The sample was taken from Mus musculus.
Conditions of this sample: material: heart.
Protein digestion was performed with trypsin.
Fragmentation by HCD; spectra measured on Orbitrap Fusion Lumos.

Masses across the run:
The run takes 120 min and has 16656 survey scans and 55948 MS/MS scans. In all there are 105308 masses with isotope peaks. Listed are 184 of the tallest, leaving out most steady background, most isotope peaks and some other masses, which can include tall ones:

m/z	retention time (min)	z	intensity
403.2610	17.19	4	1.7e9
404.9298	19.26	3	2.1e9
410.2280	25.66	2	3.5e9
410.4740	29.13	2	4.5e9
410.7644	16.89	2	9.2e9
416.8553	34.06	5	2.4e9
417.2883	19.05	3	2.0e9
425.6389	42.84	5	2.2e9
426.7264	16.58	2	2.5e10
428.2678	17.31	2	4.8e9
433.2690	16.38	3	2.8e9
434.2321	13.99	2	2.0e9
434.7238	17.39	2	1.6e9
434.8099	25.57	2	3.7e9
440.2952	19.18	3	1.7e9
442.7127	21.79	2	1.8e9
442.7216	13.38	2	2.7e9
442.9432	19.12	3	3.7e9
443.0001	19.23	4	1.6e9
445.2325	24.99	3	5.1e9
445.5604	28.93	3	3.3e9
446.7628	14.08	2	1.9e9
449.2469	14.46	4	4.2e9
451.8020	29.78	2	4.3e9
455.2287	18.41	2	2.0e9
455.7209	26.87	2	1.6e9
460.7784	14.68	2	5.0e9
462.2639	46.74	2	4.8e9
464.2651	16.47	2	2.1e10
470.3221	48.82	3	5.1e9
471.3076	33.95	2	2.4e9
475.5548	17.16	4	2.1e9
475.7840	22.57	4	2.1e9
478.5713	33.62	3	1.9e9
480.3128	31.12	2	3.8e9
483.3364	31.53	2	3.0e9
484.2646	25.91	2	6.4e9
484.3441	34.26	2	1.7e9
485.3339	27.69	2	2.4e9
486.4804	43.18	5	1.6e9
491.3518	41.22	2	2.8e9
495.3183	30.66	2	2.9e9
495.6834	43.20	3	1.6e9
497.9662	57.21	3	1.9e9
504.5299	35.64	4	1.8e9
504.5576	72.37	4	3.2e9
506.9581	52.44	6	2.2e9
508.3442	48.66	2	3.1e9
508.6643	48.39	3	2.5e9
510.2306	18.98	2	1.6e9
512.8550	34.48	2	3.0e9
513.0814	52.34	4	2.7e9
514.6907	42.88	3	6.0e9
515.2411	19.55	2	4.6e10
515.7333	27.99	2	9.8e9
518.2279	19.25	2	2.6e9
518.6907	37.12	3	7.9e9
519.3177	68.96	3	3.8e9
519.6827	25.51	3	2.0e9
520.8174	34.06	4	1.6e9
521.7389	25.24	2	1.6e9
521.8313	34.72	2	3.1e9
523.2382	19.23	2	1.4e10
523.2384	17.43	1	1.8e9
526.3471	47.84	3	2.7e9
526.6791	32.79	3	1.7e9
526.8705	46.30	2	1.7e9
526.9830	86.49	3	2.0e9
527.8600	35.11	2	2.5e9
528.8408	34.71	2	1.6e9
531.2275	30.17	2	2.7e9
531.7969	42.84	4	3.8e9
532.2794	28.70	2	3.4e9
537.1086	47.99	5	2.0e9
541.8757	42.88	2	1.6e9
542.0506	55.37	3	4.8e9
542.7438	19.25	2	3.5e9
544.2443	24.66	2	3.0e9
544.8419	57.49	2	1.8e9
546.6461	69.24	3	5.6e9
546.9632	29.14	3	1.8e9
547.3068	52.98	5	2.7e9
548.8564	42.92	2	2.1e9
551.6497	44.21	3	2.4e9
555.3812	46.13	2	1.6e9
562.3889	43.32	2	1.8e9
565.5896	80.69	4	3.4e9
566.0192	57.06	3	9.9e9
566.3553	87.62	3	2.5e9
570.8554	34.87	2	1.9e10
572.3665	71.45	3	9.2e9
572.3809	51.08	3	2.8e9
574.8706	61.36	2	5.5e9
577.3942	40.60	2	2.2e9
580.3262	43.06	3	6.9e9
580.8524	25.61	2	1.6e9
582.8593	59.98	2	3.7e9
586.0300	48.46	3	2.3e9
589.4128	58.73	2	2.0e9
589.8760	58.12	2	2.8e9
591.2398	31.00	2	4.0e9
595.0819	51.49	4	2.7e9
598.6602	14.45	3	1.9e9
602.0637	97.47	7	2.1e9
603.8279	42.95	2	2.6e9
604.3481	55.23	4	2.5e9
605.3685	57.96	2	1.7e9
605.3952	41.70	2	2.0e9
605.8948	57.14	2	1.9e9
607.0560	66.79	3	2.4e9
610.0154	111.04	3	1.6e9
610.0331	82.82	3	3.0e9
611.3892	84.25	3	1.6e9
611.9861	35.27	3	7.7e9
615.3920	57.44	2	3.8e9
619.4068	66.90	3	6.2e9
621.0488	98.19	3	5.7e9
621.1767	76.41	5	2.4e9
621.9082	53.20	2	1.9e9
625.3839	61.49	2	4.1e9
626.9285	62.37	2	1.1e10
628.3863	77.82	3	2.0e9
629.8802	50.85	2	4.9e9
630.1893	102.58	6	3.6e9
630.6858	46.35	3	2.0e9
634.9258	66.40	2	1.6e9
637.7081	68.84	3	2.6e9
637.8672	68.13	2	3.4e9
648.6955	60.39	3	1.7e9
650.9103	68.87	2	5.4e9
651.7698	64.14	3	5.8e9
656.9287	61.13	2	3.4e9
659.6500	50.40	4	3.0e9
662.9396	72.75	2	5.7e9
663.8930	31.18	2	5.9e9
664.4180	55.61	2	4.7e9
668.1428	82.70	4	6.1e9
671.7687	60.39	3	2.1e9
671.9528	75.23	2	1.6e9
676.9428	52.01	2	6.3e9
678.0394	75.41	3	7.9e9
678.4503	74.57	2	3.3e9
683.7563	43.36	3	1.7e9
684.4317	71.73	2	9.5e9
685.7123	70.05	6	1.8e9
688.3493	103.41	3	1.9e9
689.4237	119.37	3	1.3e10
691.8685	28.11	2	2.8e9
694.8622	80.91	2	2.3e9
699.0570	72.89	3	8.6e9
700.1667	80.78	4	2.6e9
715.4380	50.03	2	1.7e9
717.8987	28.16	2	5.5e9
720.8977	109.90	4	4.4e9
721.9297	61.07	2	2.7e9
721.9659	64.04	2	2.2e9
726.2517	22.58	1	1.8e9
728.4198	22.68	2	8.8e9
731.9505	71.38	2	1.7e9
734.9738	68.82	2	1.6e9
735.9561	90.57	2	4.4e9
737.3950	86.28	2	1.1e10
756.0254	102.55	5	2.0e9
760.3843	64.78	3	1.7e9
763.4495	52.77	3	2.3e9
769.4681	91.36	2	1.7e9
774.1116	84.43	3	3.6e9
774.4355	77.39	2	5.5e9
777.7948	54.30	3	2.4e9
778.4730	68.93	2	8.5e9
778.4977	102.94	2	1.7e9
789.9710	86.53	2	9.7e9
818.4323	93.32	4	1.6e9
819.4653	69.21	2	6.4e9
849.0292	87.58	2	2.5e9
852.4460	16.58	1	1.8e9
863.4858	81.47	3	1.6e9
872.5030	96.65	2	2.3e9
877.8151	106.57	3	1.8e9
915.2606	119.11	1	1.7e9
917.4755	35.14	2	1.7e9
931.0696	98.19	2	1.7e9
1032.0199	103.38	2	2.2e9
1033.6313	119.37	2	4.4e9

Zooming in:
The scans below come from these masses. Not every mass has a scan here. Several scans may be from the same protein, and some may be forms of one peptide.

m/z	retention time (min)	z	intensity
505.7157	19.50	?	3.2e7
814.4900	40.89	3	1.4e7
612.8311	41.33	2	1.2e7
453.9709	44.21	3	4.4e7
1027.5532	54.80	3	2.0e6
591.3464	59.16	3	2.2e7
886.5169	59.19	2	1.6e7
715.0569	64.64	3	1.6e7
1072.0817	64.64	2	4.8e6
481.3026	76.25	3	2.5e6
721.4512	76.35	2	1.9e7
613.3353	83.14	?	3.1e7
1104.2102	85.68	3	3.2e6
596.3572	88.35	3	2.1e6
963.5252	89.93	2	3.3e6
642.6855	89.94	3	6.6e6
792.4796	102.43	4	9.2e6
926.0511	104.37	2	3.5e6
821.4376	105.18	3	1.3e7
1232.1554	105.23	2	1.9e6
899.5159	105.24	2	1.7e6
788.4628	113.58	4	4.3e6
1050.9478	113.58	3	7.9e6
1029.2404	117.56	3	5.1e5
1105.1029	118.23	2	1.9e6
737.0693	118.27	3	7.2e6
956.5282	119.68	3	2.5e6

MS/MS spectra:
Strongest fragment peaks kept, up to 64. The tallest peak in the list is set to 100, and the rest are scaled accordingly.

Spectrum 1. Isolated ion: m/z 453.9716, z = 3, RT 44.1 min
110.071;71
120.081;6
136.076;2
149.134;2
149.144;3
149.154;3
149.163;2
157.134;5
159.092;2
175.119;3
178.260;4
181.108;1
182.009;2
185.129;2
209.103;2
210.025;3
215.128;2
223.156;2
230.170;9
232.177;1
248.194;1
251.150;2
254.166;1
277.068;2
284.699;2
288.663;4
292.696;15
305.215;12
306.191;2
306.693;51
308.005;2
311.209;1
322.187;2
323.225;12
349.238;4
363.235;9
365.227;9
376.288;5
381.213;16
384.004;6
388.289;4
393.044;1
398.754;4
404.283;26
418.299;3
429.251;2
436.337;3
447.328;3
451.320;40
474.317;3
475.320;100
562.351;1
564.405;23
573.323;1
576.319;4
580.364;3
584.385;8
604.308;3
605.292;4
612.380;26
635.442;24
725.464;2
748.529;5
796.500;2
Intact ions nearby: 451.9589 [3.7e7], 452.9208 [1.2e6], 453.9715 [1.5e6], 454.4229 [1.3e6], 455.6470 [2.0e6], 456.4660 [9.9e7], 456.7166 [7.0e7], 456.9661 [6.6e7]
Peptide: [+304.2071]-VAHLALK[+304.2071]
Certainty: 99%
Competing matches: nothing close
Labelled peaks: 110.071 is imm. H | 157.134 is int. LA-CO | 181.108 is int. AH-CO | 185.129 is int. LA | 209.103 is int. AH | 223.156 is int. HL-CO | 251.150 is int. HL | 305.215 is whole tag | 306.693 is b3 2+ | 322.187 is int. AHL | 363.235 is b4 2+ | 376.288 is a1 | 398.754 is b5 2+ | 404.283 is b1 | 447.328 is a2 | 451.320 is y1 | 475.320 is b2 | 564.405 is y2 | 584.385 is a3 | 612.380 is b3 | 635.442 is y3 | 725.464 is b4 | 748.529 is y4 | 796.500 is b5

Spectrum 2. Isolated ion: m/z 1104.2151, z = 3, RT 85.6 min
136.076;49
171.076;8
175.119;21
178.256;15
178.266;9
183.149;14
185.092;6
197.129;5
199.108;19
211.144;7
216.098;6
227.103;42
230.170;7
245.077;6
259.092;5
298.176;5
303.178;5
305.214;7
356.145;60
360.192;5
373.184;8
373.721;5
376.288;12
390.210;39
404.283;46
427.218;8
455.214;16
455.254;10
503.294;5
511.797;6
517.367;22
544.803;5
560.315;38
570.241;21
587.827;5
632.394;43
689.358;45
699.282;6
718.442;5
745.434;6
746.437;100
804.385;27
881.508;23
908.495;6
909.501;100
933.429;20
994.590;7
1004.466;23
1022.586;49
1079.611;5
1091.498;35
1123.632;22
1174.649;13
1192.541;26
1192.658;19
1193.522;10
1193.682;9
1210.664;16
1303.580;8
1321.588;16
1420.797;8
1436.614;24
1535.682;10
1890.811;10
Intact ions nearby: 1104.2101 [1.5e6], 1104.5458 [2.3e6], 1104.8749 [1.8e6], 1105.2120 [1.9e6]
Peptide: [+304.2071]-VLDNYLTSPLPEEVDETSAEDEGISQR
Certainty: 99%
Competing matches: nothing close
Labelled peaks: 136.076 is imm. Y | 175.119 is y1 | 183.149 is int. PL-CO | 185.092 is int. SP | 199.108 is int. PE-CO | 211.144 is int. PL | 216.098 is int. SQ | 227.103 is int. PE | 245.077 is int. DE | 259.092 is int. EE | 298.176 is int. SPL | 303.178 is y2 | 305.214 is whole tag | 356.145 is int. PEE | 373.184 is y3-NH3 | 376.288 is a1 | 390.210 is y3 | 404.283 is b1 | 455.214 is int. PEEV | 503.294 is y4 | 517.367 is b2 | 560.315 is y5 | 570.241 is int. PEEVD | 632.394 is b3 | 689.358 is y6 | 699.282 is int. PEEVDE | 718.442 is a4 | 746.437 is b4 | 804.385 is y7 | 881.508 is a5 | 909.501 is b5 | 933.429 is y8 | 994.590 is a6 | 1004.466 is y9 | 1022.586 is b6 | 1091.498 is y10 | 1123.632 is b7 | 1192.541 is y11 | 1192.658 is b8-H2O | 1210.664 is b8 | 1303.580 is y12-H2O | 1321.588 is y12 | 1420.797 is b10 | 1436.614 is y13 | 1535.682 is y14 | 1890.811 is y17

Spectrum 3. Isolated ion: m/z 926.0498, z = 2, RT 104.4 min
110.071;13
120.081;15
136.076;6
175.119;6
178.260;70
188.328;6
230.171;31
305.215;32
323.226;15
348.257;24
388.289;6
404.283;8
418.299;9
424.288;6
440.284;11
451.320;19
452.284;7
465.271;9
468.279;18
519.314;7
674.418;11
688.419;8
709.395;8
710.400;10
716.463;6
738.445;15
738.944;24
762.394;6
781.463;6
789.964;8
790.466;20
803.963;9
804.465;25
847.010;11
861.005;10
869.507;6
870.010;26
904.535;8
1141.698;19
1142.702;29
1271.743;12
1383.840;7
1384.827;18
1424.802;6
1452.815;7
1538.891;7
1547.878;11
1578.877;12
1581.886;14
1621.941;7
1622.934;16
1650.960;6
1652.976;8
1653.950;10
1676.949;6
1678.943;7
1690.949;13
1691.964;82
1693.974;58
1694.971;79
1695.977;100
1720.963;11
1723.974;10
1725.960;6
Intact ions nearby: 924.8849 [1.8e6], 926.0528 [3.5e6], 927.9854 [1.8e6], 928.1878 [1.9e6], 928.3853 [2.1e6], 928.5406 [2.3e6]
Peptide: [+304.2071]-YLEK[+304.2071]EEK[+304.2071]
Certainty: 90%
Competing matches: nothing close
Labelled peaks: 136.076 is imm. Y | 305.215 is whole tag | 440.284 is a1 | 451.320 is y1 | 468.279 is b1 | 709.395 is y3 | 710.400 is b3 | 1141.698 is y4 | 1142.702 is b4 | 1271.743 is b5 | 1383.840 is y6

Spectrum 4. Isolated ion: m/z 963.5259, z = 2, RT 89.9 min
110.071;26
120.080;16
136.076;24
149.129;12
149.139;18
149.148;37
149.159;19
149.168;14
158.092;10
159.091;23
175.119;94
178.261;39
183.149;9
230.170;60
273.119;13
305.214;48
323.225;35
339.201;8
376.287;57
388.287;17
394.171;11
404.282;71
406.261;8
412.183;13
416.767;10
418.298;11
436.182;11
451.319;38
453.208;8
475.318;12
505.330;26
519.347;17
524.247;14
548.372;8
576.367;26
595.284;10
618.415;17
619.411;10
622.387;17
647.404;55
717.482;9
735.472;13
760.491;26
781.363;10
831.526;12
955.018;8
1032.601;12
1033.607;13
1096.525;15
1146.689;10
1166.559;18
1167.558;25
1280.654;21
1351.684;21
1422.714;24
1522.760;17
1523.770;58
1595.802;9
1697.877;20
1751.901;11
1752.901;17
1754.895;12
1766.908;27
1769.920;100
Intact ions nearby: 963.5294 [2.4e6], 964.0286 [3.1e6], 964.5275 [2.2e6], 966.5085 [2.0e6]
Peptide: [+304.2071]-VTAAIASNIWAAYDR
Certainty: 99%
Competing matches: nothing close
Labelled peaks: 136.076 is imm. Y | 158.092 is y1-NH3 | 159.091 is imm. W | 175.119 is y1 | 273.119 is y2-NH3 | 305.214 is whole tag | 376.287 is a1 | 404.282 is b1 | 436.182 is y3-NH3 | 453.208 is y3 | 505.330 is b2 | 524.247 is y4 | 548.372 is a3 | 576.367 is b3 | 595.284 is y5 | 619.411 is a4 | 647.404 is b4 | 760.491 is b5 | 781.363 is y6 | 831.526 is b6 | 955.018 is precursor-NH3 2+ | 1032.601 is b8 | 1033.607 is b8 M+1 | 1166.559 is y10 | 1167.558 is y10 M+1 | 1522.760 is y14

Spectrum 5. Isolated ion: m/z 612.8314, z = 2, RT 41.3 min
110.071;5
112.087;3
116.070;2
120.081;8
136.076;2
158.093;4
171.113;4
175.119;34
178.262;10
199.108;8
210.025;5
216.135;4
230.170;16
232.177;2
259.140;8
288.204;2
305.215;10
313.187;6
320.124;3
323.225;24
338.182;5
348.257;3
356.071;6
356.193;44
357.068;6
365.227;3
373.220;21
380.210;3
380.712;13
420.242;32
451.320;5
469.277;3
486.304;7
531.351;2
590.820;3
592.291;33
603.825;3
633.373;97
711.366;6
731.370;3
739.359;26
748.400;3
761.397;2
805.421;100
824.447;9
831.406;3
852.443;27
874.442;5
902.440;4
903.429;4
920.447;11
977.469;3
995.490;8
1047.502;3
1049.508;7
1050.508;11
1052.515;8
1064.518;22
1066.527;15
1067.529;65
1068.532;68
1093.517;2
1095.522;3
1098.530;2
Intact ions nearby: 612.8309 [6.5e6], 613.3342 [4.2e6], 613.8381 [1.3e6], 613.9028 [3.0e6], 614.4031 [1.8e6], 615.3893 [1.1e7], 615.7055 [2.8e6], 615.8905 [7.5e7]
Peptide: [+304.2071]-N[+0.9840]GDFLPTR
Certainty: 99%
Competing matches: nothing close
Labelled peaks: 112.087 is imm. R-NH3 | 120.081 is imm. F | 158.093 is y1-NH3 | 171.113 is int. PT-CO | 175.119 is y1 | 199.108 is int. PT | 259.140 is y2-NH3 | 305.215 is whole tag | 320.124 is int. GDF | 356.193 is y3-NH3 | 373.220 is y3 | 420.242 is b1 | 469.277 is y4-NH3 | 486.304 is y4 | 592.291 is b3 | 603.825 is precursor-H2O 2+ | 633.373 is y5 | 711.366 is a4 | 731.370 is y6-NH3 | 739.359 is b4 | 748.400 is y6 | 805.421 is y7 | 824.447 is a5 | 852.443 is b5

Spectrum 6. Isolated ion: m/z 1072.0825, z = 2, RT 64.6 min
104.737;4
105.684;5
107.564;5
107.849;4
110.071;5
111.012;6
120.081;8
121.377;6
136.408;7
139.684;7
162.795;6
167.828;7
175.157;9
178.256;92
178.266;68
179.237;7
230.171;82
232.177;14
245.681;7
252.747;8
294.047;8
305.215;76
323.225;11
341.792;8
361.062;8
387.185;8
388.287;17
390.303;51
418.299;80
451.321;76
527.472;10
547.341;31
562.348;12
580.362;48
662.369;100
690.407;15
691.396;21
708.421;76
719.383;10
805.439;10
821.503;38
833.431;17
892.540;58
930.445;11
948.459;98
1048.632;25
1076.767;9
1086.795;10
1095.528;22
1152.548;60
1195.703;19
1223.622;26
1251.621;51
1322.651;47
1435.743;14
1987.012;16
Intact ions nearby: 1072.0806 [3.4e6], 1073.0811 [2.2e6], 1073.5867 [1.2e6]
Peptide: [+304.2071]-IEDGNDFGVAIQEK[+304.2071]
Certainty: 99%
Competing matches: nothing close
Labelled peaks: 120.081 is imm. F | 305.215 is whole tag | 390.303 is a1 | 418.299 is b1 | 451.321 is y1 | 547.341 is b2 | 562.348 is y2-H2O | 580.362 is y2 | 662.369 is b3 | 690.407 is y3-H2O | 691.396 is y3-NH3 | 708.421 is y3 | 719.383 is b4 | 805.439 is a5 | 821.503 is y4 | 833.431 is b5 | 892.540 is y5 | 930.445 is b6-H2O | 948.459 is b6 | 1048.632 is y7 | 1095.528 is b7 | 1152.548 is b8 | 1195.703 is y8 | 1223.622 is a9 | 1251.621 is b9 | 1322.651 is b10 | 1435.743 is b11

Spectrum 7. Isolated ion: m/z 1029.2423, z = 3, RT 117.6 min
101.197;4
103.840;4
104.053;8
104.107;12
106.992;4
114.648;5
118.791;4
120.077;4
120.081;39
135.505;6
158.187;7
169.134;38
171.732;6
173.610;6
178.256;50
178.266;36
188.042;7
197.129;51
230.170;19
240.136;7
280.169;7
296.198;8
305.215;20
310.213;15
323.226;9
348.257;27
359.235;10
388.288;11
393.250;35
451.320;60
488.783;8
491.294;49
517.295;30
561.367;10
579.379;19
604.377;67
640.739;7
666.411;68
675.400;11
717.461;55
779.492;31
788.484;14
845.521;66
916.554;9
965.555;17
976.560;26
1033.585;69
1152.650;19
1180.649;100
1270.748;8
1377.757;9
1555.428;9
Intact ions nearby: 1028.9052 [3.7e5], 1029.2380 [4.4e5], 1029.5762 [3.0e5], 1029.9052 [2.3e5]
Peptide: unidentified
Part of the spectrum fits: [+304.2071]-WILQMGFPVITVNTNTGEISQK[+304.2071] (3+, m/z 1028.91): 451.320 is y1 | 579.379 is y2 | 604.377 is b2 | 666.411 is y3 | 717.461 is b3 | 779.492 is y4 | 845.521 is b4 | 965.555 is y6 | 976.560 is b5 | 1033.585 is b6 | 1180.649 is b7

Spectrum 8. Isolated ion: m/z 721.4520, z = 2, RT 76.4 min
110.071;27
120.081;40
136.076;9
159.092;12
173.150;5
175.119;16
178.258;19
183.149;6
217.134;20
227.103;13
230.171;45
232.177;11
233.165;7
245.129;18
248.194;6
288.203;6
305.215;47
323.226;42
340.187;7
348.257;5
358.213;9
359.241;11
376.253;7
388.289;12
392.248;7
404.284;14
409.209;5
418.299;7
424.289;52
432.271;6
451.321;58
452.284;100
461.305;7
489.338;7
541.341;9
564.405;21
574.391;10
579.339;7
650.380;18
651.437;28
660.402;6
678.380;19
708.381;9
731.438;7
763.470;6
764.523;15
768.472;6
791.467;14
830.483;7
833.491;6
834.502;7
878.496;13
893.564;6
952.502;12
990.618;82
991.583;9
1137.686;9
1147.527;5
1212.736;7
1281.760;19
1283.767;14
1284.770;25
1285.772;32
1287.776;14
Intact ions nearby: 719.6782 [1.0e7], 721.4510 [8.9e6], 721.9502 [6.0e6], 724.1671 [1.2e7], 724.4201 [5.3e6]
Peptide: [+304.2071]-FPELSLK[+304.2071]
Certainty: 99%
Competing matches: nothing close
Labelled peaks: 120.081 is imm. F | 227.103 is int. PE | 305.215 is whole tag | 340.187 is int. PEL | 424.289 is a1 | 451.321 is y1 | 452.284 is b1 | 564.405 is y2 | 650.380 is a3 | 651.437 is y3 | 678.380 is b3 | 763.470 is a4 | 764.523 is y4 | 791.467 is b4 | 878.496 is b5 | 893.564 is y5 | 990.618 is y6 | 991.583 is b6

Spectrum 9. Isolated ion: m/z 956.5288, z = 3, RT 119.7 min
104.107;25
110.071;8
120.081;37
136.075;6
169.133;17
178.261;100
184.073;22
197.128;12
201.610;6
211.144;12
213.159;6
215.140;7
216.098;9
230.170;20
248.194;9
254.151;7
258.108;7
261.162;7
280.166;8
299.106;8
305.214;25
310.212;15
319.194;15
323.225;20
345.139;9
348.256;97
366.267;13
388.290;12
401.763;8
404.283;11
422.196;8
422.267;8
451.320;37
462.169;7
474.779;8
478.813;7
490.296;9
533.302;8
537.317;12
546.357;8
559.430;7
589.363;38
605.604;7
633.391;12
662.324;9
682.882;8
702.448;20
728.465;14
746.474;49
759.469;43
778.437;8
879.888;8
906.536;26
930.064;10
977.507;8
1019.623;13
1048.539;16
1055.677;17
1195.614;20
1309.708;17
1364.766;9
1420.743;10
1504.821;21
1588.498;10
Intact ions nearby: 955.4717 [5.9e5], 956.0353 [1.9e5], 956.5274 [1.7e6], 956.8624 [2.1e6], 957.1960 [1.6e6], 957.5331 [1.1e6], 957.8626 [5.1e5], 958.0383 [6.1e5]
Peptide: [+304.2071]-GQVIGFISQEPVLFATTIMENIR
Certainty: 99%
Competing matches: nothing close
Labelled peaks: 120.081 is imm. F | 305.214 is whole tag | 310.212 is int. PVL | 345.139 is int. SQE | 490.296 is b2 | 589.363 is b3 | 662.324 is y5 | 702.448 is b4 | 759.469 is b5 | 906.536 is b6 | 977.507 is y8 | 1019.623 is b7 | 1048.539 is y9 | 1195.614 is y10 | 1504.821 is y13

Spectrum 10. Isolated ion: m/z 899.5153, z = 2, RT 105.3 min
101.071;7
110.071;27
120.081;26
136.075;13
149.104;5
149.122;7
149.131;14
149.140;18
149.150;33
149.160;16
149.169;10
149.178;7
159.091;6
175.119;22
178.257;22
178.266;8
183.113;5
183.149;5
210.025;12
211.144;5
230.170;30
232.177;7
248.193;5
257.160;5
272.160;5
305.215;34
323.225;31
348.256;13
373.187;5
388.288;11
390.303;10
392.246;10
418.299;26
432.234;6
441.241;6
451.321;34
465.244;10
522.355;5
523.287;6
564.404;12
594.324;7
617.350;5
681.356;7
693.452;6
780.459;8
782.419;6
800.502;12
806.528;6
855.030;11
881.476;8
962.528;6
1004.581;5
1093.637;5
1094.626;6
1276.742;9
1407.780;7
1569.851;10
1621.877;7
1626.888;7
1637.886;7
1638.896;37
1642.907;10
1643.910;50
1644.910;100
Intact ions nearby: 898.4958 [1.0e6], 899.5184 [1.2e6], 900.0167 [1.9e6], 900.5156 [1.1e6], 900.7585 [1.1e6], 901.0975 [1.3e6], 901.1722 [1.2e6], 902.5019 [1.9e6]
Peptide: [+304.2071]-SMASLSVLFGQVVR
Certainty: 90%
Competing matches: nothing close
Labelled peaks: 101.071 is imm. Q | 120.081 is imm. F | 175.119 is y1 | 257.160 is y2-NH3 | 305.215 is whole tag | 392.246 is b1 | 523.287 is b2 | 594.324 is b3 | 681.356 is b4 | 881.476 is b6 | 962.528 is b7-H2O | 1004.581 is y9

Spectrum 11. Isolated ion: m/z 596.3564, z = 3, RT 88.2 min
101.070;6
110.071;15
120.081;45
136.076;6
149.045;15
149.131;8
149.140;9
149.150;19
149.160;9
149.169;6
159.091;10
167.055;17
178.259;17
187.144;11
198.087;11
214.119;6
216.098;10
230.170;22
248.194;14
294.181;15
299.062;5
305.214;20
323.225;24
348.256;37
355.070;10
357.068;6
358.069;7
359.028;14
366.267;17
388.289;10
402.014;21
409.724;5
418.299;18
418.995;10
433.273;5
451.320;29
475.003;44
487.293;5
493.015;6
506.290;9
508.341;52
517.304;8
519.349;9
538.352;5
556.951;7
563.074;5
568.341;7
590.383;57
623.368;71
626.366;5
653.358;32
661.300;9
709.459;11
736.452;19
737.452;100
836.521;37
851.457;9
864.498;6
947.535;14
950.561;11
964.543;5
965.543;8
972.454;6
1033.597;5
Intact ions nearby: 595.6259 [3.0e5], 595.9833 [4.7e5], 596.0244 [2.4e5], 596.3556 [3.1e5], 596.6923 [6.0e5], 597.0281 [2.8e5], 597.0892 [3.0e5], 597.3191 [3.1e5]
Peptide: [+304.2071]-LTAFVNTLN[+0.9840]GK[+304.2071]
Certainty: 99%
Competing matches: nothing close
Labelled peaks: 120.081 is imm. F | 198.087 is int. NT-H2O | 214.119 is int. VN | 216.098 is int. NT | 305.214 is whole tag | 418.299 is b1 | 451.320 is y1 | 508.341 is y2 | 519.349 is b2 | 590.383 is b3 | 623.368 is y3 | 709.459 is a4 | 736.452 is y4 | 737.452 is b4 | 836.521 is b5 | 950.561 is b6 | 1033.597 is b7-H2O

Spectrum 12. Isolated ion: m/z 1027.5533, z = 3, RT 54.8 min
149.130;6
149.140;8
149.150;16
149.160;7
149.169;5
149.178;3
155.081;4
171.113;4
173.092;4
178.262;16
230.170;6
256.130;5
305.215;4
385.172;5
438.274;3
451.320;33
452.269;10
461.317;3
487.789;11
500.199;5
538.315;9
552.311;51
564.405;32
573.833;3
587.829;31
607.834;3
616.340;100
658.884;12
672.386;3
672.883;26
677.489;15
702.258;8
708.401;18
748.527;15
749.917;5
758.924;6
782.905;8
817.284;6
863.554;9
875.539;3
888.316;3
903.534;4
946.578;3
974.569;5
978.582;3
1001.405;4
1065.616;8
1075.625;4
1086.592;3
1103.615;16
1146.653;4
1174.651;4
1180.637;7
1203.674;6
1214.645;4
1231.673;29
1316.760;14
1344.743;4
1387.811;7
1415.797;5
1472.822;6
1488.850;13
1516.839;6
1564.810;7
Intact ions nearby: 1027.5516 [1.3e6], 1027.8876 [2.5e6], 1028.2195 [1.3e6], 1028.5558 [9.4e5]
Peptide: [+304.2071]-RAAAASAAEAGIATPGTEDSDDALLK[+304.2071]
Certainty: 99%
Competing matches: nothing close
Labelled peaks: 155.081 is int. PG | 171.113 is int. GI | 173.092 is int. AT | 256.130 is int. TPG | 305.215 is whole tag | 385.172 is int. PGTE | 451.320 is y1 | 452.269 is b7 2+ | 461.317 is b1 | 487.789 is b8 2+ | 500.199 is int. PGTED | 552.311 is b9 2+ | 564.405 is y2 | 587.829 is b10 2+ | 616.340 is b11 2+ | 672.883 is b12 2+ | 677.489 is y3 | 708.401 is b13 2+ | 748.527 is y4 | 749.917 is b14-H2O 2+ | 758.924 is b14 2+ | 782.905 is y12 2+ | 863.554 is y5 | 875.539 is a7 | 903.534 is b7 | 946.578 is a8 | 974.569 is b8 | 978.582 is y6 | 1065.616 is y7 | 1075.625 is a9 | 1086.592 is b9-NH3 | 1103.615 is b9 | 1146.653 is a10 | 1174.651 is b10 | 1180.637 is y8 | 1203.674 is a11 | 1214.645 is b11-NH3 | 1231.673 is b11 | 1415.797 is b13 | 1488.850 is a14 | 1516.839 is b14 | 1564.810 is y12

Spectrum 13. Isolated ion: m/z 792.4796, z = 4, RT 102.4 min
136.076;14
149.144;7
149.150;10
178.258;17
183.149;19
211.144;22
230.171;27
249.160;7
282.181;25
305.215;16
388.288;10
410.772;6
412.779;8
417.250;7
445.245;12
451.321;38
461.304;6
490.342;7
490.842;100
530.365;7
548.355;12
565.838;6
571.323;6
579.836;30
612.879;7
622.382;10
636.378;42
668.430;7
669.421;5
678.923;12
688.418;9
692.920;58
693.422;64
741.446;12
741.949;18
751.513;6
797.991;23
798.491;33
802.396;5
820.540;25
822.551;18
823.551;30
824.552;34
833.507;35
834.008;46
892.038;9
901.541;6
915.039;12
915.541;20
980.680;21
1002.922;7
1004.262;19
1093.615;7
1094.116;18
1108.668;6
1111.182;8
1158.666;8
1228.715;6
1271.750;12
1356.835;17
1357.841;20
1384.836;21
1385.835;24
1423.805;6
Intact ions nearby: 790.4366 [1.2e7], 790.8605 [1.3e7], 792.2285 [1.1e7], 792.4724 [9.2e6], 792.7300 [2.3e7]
Peptide: [+304.2071]-MLRPLNELLPLAYIEDPK[+304.2071]K[+304.2071] selected as M+1
Certainty: 90%
Competing matches: nothing close
Labelled peaks: 136.076 is imm. Y | 183.149 is int. PL-CO | 211.144 is int. PL | 282.181 is int. PLA | 305.215 is whole tag | 445.245 is int. PLAY | 451.321 is y1 | 490.842 is y3 2+ | 530.365 is int. PK[+304.2071] | 548.355 is y4 2+ | 571.323 is b7-NH3 2+ | 579.836 is b7 2+ | 612.879 is y5 2+ | 636.378 is b8 2+ | 669.421 is y6 2+ | 688.418 is b3-NH3 | 692.920 is b9 2+ | 693.422 is b9 2+ M+1 | 741.446 is b10 2+ | 741.949 is y7-H2O 2+ | 797.991 is b11 2+ | 798.491 is b11 2+ M+1 | 833.507 is b12 2+ | 834.008 is y9-H2O 2+ | 915.039 is b13 2+ | 915.541 is b13 2+ M+1 | 980.680 is y3 | 1093.615 is b16 2+ | 1094.116 is b16 2+ M+1 | 1158.666 is b7 | 1271.750 is b8 | 1356.835 is a9 | 1357.841 is a9 M+1 | 1384.836 is b9 | 1385.835 is b9 M+1

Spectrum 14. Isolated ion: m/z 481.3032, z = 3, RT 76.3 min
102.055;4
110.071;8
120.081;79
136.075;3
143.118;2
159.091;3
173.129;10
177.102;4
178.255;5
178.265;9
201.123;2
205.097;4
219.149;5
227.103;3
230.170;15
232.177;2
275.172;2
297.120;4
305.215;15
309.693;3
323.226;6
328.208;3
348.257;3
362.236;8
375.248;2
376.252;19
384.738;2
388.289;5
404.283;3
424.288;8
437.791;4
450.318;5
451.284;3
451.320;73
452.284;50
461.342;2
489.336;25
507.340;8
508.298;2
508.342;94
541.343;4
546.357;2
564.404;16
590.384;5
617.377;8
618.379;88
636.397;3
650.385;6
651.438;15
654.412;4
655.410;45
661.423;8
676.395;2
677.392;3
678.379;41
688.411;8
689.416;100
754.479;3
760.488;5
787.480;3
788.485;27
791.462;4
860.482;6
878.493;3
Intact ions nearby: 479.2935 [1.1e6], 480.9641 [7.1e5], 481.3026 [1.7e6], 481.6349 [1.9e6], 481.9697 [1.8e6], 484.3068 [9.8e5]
The same neutral mass as scan 8, at another charge and at about the same time. The peaks in common include that scan's b1, b3, b4, b5, y1, y2 and y3.
Peptide: [+304.2071]-FPELSLK[+304.2071]
Certainty: 95%
Competing matches: nothing close
Labelled peaks: 102.055 is imm. E | 120.081 is imm. F | 305.215 is whole tag | 424.288 is a1 | 451.320 is y1 | 452.284 is b1 | 564.404 is y2 | 650.385 is a3 | 651.438 is y3 | 678.379 is b3 | 791.462 is b4 | 860.482 is b5-H2O | 878.493 is b5

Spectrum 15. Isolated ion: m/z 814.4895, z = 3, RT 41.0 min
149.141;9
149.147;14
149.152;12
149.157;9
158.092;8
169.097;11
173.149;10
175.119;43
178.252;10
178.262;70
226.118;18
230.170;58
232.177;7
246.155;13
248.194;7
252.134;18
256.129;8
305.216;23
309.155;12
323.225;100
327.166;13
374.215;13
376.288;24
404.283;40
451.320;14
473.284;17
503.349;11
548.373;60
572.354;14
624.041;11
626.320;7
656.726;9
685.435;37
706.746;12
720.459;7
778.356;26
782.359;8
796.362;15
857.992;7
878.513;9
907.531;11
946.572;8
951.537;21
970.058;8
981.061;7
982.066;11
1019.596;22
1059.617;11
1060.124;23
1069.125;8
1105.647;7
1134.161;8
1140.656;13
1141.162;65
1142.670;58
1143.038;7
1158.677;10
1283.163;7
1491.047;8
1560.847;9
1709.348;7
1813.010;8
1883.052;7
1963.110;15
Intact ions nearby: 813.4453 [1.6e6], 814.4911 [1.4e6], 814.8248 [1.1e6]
Peptide: no reliable match

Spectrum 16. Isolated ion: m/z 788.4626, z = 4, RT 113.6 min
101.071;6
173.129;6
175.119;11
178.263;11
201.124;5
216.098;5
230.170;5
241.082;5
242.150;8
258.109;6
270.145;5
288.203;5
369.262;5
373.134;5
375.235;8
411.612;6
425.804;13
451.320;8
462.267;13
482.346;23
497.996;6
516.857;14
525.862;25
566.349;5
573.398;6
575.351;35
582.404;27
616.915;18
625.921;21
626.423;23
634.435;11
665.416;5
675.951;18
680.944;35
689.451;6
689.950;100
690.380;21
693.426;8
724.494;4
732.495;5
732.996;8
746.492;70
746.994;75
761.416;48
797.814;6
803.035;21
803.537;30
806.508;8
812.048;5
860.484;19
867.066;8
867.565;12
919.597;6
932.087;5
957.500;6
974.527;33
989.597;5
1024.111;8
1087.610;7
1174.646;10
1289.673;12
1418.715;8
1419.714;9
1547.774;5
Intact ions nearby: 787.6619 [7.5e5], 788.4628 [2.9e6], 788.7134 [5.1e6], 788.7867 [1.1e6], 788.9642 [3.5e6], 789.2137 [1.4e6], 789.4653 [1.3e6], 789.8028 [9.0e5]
Peptide: [+304.2071]-K[+304.2071]IISLSQLLQEDSLNVADLSSLR
Certainty: 99%
Competing matches: nothing close
Labelled peaks: 101.071 is imm. Q | 173.129 is int. IS-CO | 175.119 is y1 | 201.124 is int. IS | 216.098 is int. SQ | 242.150 is int. QL | 258.109 is int. QE | 288.203 is y2 | 369.262 is b1 2+ | 373.134 is int. QED | 375.235 is y3 | 425.804 is b2 2+ | 462.267 is y4 | 482.346 is b3 2+ | 516.857 is b4-H2O 2+ | 525.862 is b4 2+ | 573.398 is b5-H2O 2+ | 575.351 is y5 | 582.404 is b5 2+ | 616.915 is b6-H2O 2+ | 625.921 is b6 2+ | 626.423 is b6 2+ M+1 | 680.944 is b7-H2O 2+ | 689.950 is b7 2+ | 690.380 is y6 | 746.492 is b8 2+ | 746.994 is b8 2+ M+1 | 761.416 is y7 | 803.035 is b9 2+ | 803.537 is b9 2+ M+1 | 860.484 is y8 | 867.066 is b10 2+ | 867.565 is b10 2+ M+1 | 957.500 is y9-NH3 | 974.527 is y9 | 1087.610 is y10 | 1174.646 is y11 | 1289.673 is y12 | 1418.715 is y13 | 1419.714 is y13 M+1

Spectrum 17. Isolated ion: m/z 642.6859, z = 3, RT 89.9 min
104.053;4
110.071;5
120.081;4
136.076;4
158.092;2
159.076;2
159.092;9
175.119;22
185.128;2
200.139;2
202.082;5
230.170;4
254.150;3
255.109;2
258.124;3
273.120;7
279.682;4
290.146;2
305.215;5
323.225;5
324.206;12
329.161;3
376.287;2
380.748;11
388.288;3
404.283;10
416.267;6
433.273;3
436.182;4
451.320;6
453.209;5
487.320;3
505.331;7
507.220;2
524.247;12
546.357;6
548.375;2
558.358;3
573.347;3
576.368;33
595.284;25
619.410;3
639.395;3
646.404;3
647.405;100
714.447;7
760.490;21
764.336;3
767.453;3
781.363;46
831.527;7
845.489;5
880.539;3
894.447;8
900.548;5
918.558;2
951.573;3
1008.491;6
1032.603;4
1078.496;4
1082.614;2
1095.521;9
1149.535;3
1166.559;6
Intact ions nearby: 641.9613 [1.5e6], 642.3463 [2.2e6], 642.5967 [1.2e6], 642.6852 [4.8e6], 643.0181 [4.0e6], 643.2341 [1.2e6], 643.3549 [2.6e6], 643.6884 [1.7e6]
The same neutral mass as scan 4, in a different charge state and at about the same time. Shared peaks include scan 4's b6, b8, y1, y3, y4, y5, y6 and y10.
Peptide: [+304.2071]-VTAAIASNIWAAYDR
Certainty: 99%
Competing matches: nothing close
Labelled peaks: 136.076 is imm. Y | 158.092 is y1-NH3 | 159.076 is int. AS | 159.092 is imm. W | 175.119 is y1 | 185.128 is int. AI | 202.082 is int. SN | 258.124 is int. WA | 273.120 is y2-NH3 | 290.146 is y2 | 305.215 is whole tag | 329.161 is int. WAA | 376.287 is a1 | 404.283 is b1 | 436.182 is y3-NH3 | 453.209 is y3 | 487.320 is b2-H2O | 505.331 is b2 | 507.220 is y4-NH3 | 524.247 is y4 | 548.375 is a3 | 558.358 is b3-H2O | 576.368 is b3 | 595.284 is y5 | 619.410 is a4 | 647.405 is b4 | 760.490 is b5 | 764.336 is y6-NH3 | 781.363 is y6 | 831.527 is b6 | 894.447 is y7 | 900.548 is b7-H2O | 918.558 is b7 | 1008.491 is y8 | 1032.603 is b8 | 1078.496 is y9-NH3 | 1095.521 is y9 | 1149.535 is y10-NH3 | 1166.559 is y10

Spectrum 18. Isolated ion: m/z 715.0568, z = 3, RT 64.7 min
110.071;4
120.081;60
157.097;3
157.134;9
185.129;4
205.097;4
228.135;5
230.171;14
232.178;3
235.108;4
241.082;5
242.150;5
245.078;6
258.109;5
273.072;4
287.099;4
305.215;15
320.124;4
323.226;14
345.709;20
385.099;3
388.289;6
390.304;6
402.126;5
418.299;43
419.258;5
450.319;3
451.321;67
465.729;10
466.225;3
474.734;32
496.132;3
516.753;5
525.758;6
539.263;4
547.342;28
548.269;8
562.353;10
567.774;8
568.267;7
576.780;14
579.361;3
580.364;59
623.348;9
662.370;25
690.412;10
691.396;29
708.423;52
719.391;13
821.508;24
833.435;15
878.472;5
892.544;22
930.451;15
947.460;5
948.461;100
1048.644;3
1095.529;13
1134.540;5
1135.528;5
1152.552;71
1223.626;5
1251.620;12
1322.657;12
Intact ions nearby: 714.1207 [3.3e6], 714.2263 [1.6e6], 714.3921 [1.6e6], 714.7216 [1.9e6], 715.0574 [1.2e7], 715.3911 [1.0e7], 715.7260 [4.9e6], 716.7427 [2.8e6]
The same neutral mass as scan 6, at another charge and at about the same time. The peaks in common include scan 6's b9, b10, y1, y2, y3, y4, y5 and y7.
Peptide: [+304.2071]-IEDGNDFGVAIQEK[+304.2071]
Certainty: 99%
Competing matches: nothing close
Labelled peaks: 120.081 is imm. F | 157.097 is int. GV | 157.134 is int. AI-CO | 185.129 is int. AI | 205.097 is int. FG | 228.135 is int. GVA | 242.150 is int. IQ | 245.078 is int. ED | 258.109 is int. QE | 287.099 is int. DGN | 305.215 is whole tag | 320.124 is int. DFG | 345.709 is y3-H2O 2+ | 390.304 is a1 | 402.126 is int. DGND | 418.299 is b1 | 451.321 is y1 | 547.342 is b2 | 562.353 is y2-H2O | 580.364 is y2 | 662.370 is b3 | 690.412 is y3-H2O | 691.396 is y3-NH3 | 708.423 is y3 | 719.391 is b4 | 821.508 is y4 | 833.435 is b5 | 892.544 is y5 | 930.451 is b6-H2O | 948.461 is b6 | 1048.644 is y7 | 1095.529 is b7 | 1134.540 is b8-H2O | 1135.528 is b8-NH3 | 1152.552 is b8 | 1223.626 is a9 | 1251.620 is b9 | 1322.657 is b10

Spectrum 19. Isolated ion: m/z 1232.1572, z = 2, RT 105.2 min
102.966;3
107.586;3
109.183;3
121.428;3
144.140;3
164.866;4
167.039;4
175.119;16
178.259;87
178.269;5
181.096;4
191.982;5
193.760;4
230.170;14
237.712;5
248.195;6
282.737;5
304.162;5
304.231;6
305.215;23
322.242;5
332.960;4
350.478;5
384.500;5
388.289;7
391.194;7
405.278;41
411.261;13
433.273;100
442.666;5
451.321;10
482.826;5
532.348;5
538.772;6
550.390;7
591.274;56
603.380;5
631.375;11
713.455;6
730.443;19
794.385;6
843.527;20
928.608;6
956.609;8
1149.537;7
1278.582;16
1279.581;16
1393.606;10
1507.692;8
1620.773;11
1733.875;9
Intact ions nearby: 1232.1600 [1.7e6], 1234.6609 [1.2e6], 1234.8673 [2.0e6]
Peptide: [+304.2071]-QPTVLILDEATSALDAESER selected as M+1
Certainty: 99%
Competing matches: nothing close
Labelled peaks: 175.119 is y1 | 304.162 is y2 | 305.215 is whole tag | 391.194 is y3 | 405.278 is a1 | 411.261 is int. PTVL | 433.273 is b1 | 591.274 is y5 | 603.380 is a3 | 631.375 is b3 | 730.443 is b4 | 843.527 is b5 | 956.609 is b6 | 1149.537 is y11 | 1278.582 is y12 | 1279.581 is y12 M+1 | 1393.606 is y13

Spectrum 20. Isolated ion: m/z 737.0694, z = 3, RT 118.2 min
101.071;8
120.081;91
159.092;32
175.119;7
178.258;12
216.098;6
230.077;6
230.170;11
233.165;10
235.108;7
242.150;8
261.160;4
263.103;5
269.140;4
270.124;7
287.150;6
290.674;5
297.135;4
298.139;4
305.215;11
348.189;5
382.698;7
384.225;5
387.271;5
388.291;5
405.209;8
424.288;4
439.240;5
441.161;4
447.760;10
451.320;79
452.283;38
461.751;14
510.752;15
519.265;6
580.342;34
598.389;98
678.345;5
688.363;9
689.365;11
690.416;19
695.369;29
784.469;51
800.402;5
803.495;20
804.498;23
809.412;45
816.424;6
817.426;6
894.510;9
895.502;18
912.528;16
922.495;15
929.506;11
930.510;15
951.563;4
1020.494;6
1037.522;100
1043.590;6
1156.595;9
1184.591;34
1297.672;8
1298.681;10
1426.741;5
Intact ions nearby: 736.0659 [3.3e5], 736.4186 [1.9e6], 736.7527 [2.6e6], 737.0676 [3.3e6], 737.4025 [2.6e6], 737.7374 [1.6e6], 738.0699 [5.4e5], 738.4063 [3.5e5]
Peptide: [+304.2071]-FQDNLDFIQWFK[+304.2071]
Certainty: 99%
Competing matches: nothing close
Labelled peaks: 101.071 is imm. Q | 120.081 is imm. F | 159.092 is imm. W | 230.077 is int. DN | 233.165 is int. FI-CO | 235.108 is int. DF-CO | 242.150 is int. IQ | 261.160 is int. FI | 263.103 is int. DF | 305.215 is whole tag | 384.225 is y3-NH3 2+ | 424.288 is a1 | 451.320 is y1 | 452.283 is b1 | 580.342 is b2 | 598.389 is y2 | 678.345 is b3-NH3 | 695.369 is b3 | 784.469 is y3 | 809.412 is b4 | 894.510 is y4-H2O | 895.502 is y4-NH3 | 912.528 is y4 | 922.495 is b5 | 1020.494 is b6-NH3 | 1037.522 is b6 | 1156.595 is a7 | 1184.591 is b7 | 1297.672 is b8 | 1298.681 is b8 M+1

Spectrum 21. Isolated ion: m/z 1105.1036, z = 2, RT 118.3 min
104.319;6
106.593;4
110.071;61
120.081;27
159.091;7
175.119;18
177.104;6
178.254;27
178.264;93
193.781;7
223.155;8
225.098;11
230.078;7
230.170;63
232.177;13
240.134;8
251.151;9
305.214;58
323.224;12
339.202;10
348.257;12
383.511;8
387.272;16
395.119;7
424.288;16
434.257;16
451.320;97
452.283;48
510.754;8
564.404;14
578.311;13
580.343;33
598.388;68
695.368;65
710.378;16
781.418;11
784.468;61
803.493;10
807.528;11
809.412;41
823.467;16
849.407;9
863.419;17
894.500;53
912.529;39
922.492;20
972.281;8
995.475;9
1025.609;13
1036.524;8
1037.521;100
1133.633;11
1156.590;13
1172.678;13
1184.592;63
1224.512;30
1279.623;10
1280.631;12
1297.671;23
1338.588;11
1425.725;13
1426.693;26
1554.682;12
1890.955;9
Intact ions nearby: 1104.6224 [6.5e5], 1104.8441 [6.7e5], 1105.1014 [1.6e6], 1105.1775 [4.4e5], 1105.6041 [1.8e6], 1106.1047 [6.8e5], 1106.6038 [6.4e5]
The same neutral mass as scan 20, at another charge and at about the same time. Recurring here: that scan's b5, b6, b7, b8, y1, y2, y3 and y4.
Peptide: [+304.2071]-FQDNLDFIQWFK[+304.2071]
Certainty: 99%
Competing matches: nothing close
Labelled peaks: 120.081 is imm. F | 159.091 is imm. W | 230.078 is int. DN | 305.214 is whole tag | 424.288 is a1 | 451.320 is y1 | 452.283 is b1 | 580.343 is b2 | 598.388 is y2 | 695.368 is b3 | 781.418 is a4 | 784.468 is y3 | 809.412 is b4 | 894.500 is a5 | 912.529 is y4 | 922.492 is b5 | 1025.609 is y5 | 1037.521 is b6 | 1156.590 is a7 | 1172.678 is y6 | 1184.592 is b7 | 1297.671 is b8 | 1425.725 is b9

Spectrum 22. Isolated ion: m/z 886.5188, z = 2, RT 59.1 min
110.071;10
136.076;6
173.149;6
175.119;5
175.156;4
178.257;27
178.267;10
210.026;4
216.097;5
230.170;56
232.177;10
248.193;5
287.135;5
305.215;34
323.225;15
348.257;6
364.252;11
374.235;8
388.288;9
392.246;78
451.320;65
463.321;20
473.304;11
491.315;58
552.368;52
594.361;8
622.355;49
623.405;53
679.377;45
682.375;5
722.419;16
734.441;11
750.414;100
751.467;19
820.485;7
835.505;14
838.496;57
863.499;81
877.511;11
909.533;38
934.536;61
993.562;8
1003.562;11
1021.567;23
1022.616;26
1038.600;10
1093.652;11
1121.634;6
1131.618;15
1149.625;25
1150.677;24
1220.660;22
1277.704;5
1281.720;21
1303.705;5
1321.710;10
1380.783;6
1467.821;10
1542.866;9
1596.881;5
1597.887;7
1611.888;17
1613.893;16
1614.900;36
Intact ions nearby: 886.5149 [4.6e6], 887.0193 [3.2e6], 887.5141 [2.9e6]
Peptide: [+304.2071]-SVMGALASQATK[+304.2071]
Certainty: 99%
Competing matches: nothing close
Labelled peaks: 216.097 is int. SQ | 287.135 is int. ASQ | 305.215 is whole tag | 364.252 is a1 | 392.246 is b1 | 451.320 is y1 | 463.321 is a2 | 473.304 is b2-H2O | 491.315 is b2 | 552.368 is y2 | 594.361 is a3 | 622.355 is b3 | 623.405 is y3 | 679.377 is b4 | 722.419 is a5 | 734.441 is y4-NH3 | 750.414 is b5 | 751.467 is y4 | 820.485 is y5-H2O | 835.505 is a6 | 838.496 is y5 | 863.499 is b6 | 877.511 is precursor-H2O 2+ | 909.533 is y6 | 934.536 is b7 | 1003.562 is b8-H2O | 1021.567 is b8 | 1022.616 is y7 | 1093.652 is y8 | 1121.634 is a9 | 1131.618 is b9-H2O | 1149.625 is b9 | 1150.677 is y9 | 1220.660 is b10 | 1281.720 is y10 | 1303.705 is b11-H2O | 1321.710 is b11 | 1380.783 is y11

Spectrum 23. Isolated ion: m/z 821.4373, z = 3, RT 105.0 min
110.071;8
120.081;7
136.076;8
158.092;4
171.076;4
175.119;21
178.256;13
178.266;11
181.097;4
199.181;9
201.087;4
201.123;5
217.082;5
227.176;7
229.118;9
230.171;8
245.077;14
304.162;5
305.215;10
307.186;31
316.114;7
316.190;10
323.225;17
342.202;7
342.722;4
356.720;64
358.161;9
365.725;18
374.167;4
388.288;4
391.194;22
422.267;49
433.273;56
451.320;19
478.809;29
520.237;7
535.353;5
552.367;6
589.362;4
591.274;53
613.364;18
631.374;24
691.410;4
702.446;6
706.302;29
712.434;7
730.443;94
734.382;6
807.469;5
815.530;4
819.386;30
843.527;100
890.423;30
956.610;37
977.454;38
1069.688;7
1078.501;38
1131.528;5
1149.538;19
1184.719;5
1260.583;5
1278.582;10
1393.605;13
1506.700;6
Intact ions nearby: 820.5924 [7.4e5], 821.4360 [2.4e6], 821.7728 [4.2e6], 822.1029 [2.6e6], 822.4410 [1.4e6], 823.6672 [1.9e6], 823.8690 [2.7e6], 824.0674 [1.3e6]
Peptide: [+304.2071]-QPTVLILDEATSALDAESER
Certainty: 99%
Competing matches: nothing close
Labelled peaks: 158.092 is y1-NH3 | 175.119 is y1 | 199.181 is int. LI-CO | 201.087 is int. EA | 201.123 is int. TV | 217.082 is int. ES | 227.176 is int. LI | 229.118 is int. LD | 245.077 is int. DE | 304.162 is y2 | 305.215 is whole tag | 316.114 is int. DEA | 342.202 is int. ILD | 358.161 is int. LDE | 374.167 is y3-NH3 | 391.194 is y3 | 433.273 is b1 | 520.237 is y4 | 591.274 is y5 | 613.364 is b3-H2O | 631.374 is b3 | 702.446 is a4 | 706.302 is y6 | 712.434 is b4-H2O | 730.443 is b4 | 815.530 is a5 | 819.386 is y7 | 843.527 is b5 | 890.423 is y8 | 956.610 is b6 | 977.454 is y9 | 1069.688 is b7 | 1078.501 is y10 | 1131.528 is y11-H2O | 1149.538 is y11 | 1184.719 is b8 | 1260.583 is y12-H2O | 1278.582 is y12 | 1393.605 is y13 | 1506.700 is y14

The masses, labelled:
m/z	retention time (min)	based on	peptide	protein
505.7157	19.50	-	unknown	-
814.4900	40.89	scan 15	unknown	-
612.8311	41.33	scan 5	[+304.2071]-N[+0.9840]GDFLPTR	Psmd4
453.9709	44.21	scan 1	[+304.2071]-VAHLALK[+304.2071]	Psmd4
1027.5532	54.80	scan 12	[+304.2071]-RAAAASAAEAGIATPGTEDSDDALLK[+304.2071]	Psmd4
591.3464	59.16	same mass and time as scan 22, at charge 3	[+304.2071]-SVMGALASQATK[+304.2071]	Psmd4
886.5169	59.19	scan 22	[+304.2071]-SVMGALASQATK[+304.2071]	Psmd4
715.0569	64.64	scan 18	[+304.2071]-IEDGNDFGVAIQEK[+304.2071]	Psme2
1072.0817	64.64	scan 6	[+304.2071]-IEDGNDFGVAIQEK[+304.2071]	Psme2
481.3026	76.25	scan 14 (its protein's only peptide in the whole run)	[+304.2071]-FPELSLK[+304.2071]	Nit1 (rests on one peptide)
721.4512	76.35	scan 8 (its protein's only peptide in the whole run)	[+304.2071]-FPELSLK[+304.2071]	Nit1 (rests on one peptide)
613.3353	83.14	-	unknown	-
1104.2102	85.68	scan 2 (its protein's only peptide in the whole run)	[+304.2071]-VLDNYLTSPLPEEVDETSAEDEGISQR	Clic1 (rests on one peptide)
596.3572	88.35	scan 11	[+304.2071]-LTAFVNTLN[+0.9840]GK[+304.2071]	Psmd4
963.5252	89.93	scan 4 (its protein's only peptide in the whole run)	[+304.2071]-VTAAIASNIWAAYDR	Lamtor2 (rests on one peptide)
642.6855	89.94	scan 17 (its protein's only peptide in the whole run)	[+304.2071]-VTAAIASNIWAAYDR	Lamtor2 (rests on one peptide)
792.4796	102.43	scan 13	[+304.2071]-MLRPLNELLPLAYIEDPK[+304.2071]K[+304.2071] selected as M+1	Mug1
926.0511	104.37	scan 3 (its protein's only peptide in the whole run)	[+304.2071]-YLEK[+304.2071]EEK[+304.2071]	Cfap47 (rests on one peptide)
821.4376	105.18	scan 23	[+304.2071]-QPTVLILDEATSALDAESER	Abcb8
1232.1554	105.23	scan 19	[+304.2071]-QPTVLILDEATSALDAESER selected as M+1	Abcb8
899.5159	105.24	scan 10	[+304.2071]-SMASLSVLFGQVVR	Abcb8
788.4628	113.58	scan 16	[+304.2071]-K[+304.2071]IISLSQLLQEDSLNVADLSSLR	Psme2
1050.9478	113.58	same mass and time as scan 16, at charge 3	[+304.2071]-K[+304.2071]IISLSQLLQEDSLNVADLSSLR	Psme2
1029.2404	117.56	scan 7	unknown	-
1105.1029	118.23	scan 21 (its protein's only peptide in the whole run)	[+304.2071]-FQDNLDFIQWFK[+304.2071]	Mapre2 (rests on one peptide)
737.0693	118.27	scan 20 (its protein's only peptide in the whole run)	[+304.2071]-FQDNLDFIQWFK[+304.2071]	Mapre2 (rests on one peptide)
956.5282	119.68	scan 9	[+304.2071]-GQVIGFISQEPVLFATTIMENIR	Abcb8

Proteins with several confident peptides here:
- Scans 1, 5, 11, 12 and 22: 5 peptides of 26S proteasome non-ATPase regulatory subunit 4 (Psmd4, O35226). These scans cover residues 18-25, 92-98, 153-163, 237-262 and 353-364 of its 376 residues.
- Scans 6, 16 and 18: 2 peptides of Proteasome activator complex subunit 2 (Psme2, P97372). These scans cover residues 39-61 and 132-145 of its 239 residues.
- Scans 9, 10, 19 and 23: 3 peptides of Mitochondrial potassium channel ATP-binding subunit (Abcb8, Q9CXJ4). These scans cover residues 406-419, 530-552 and 611-630 of its 717 residues.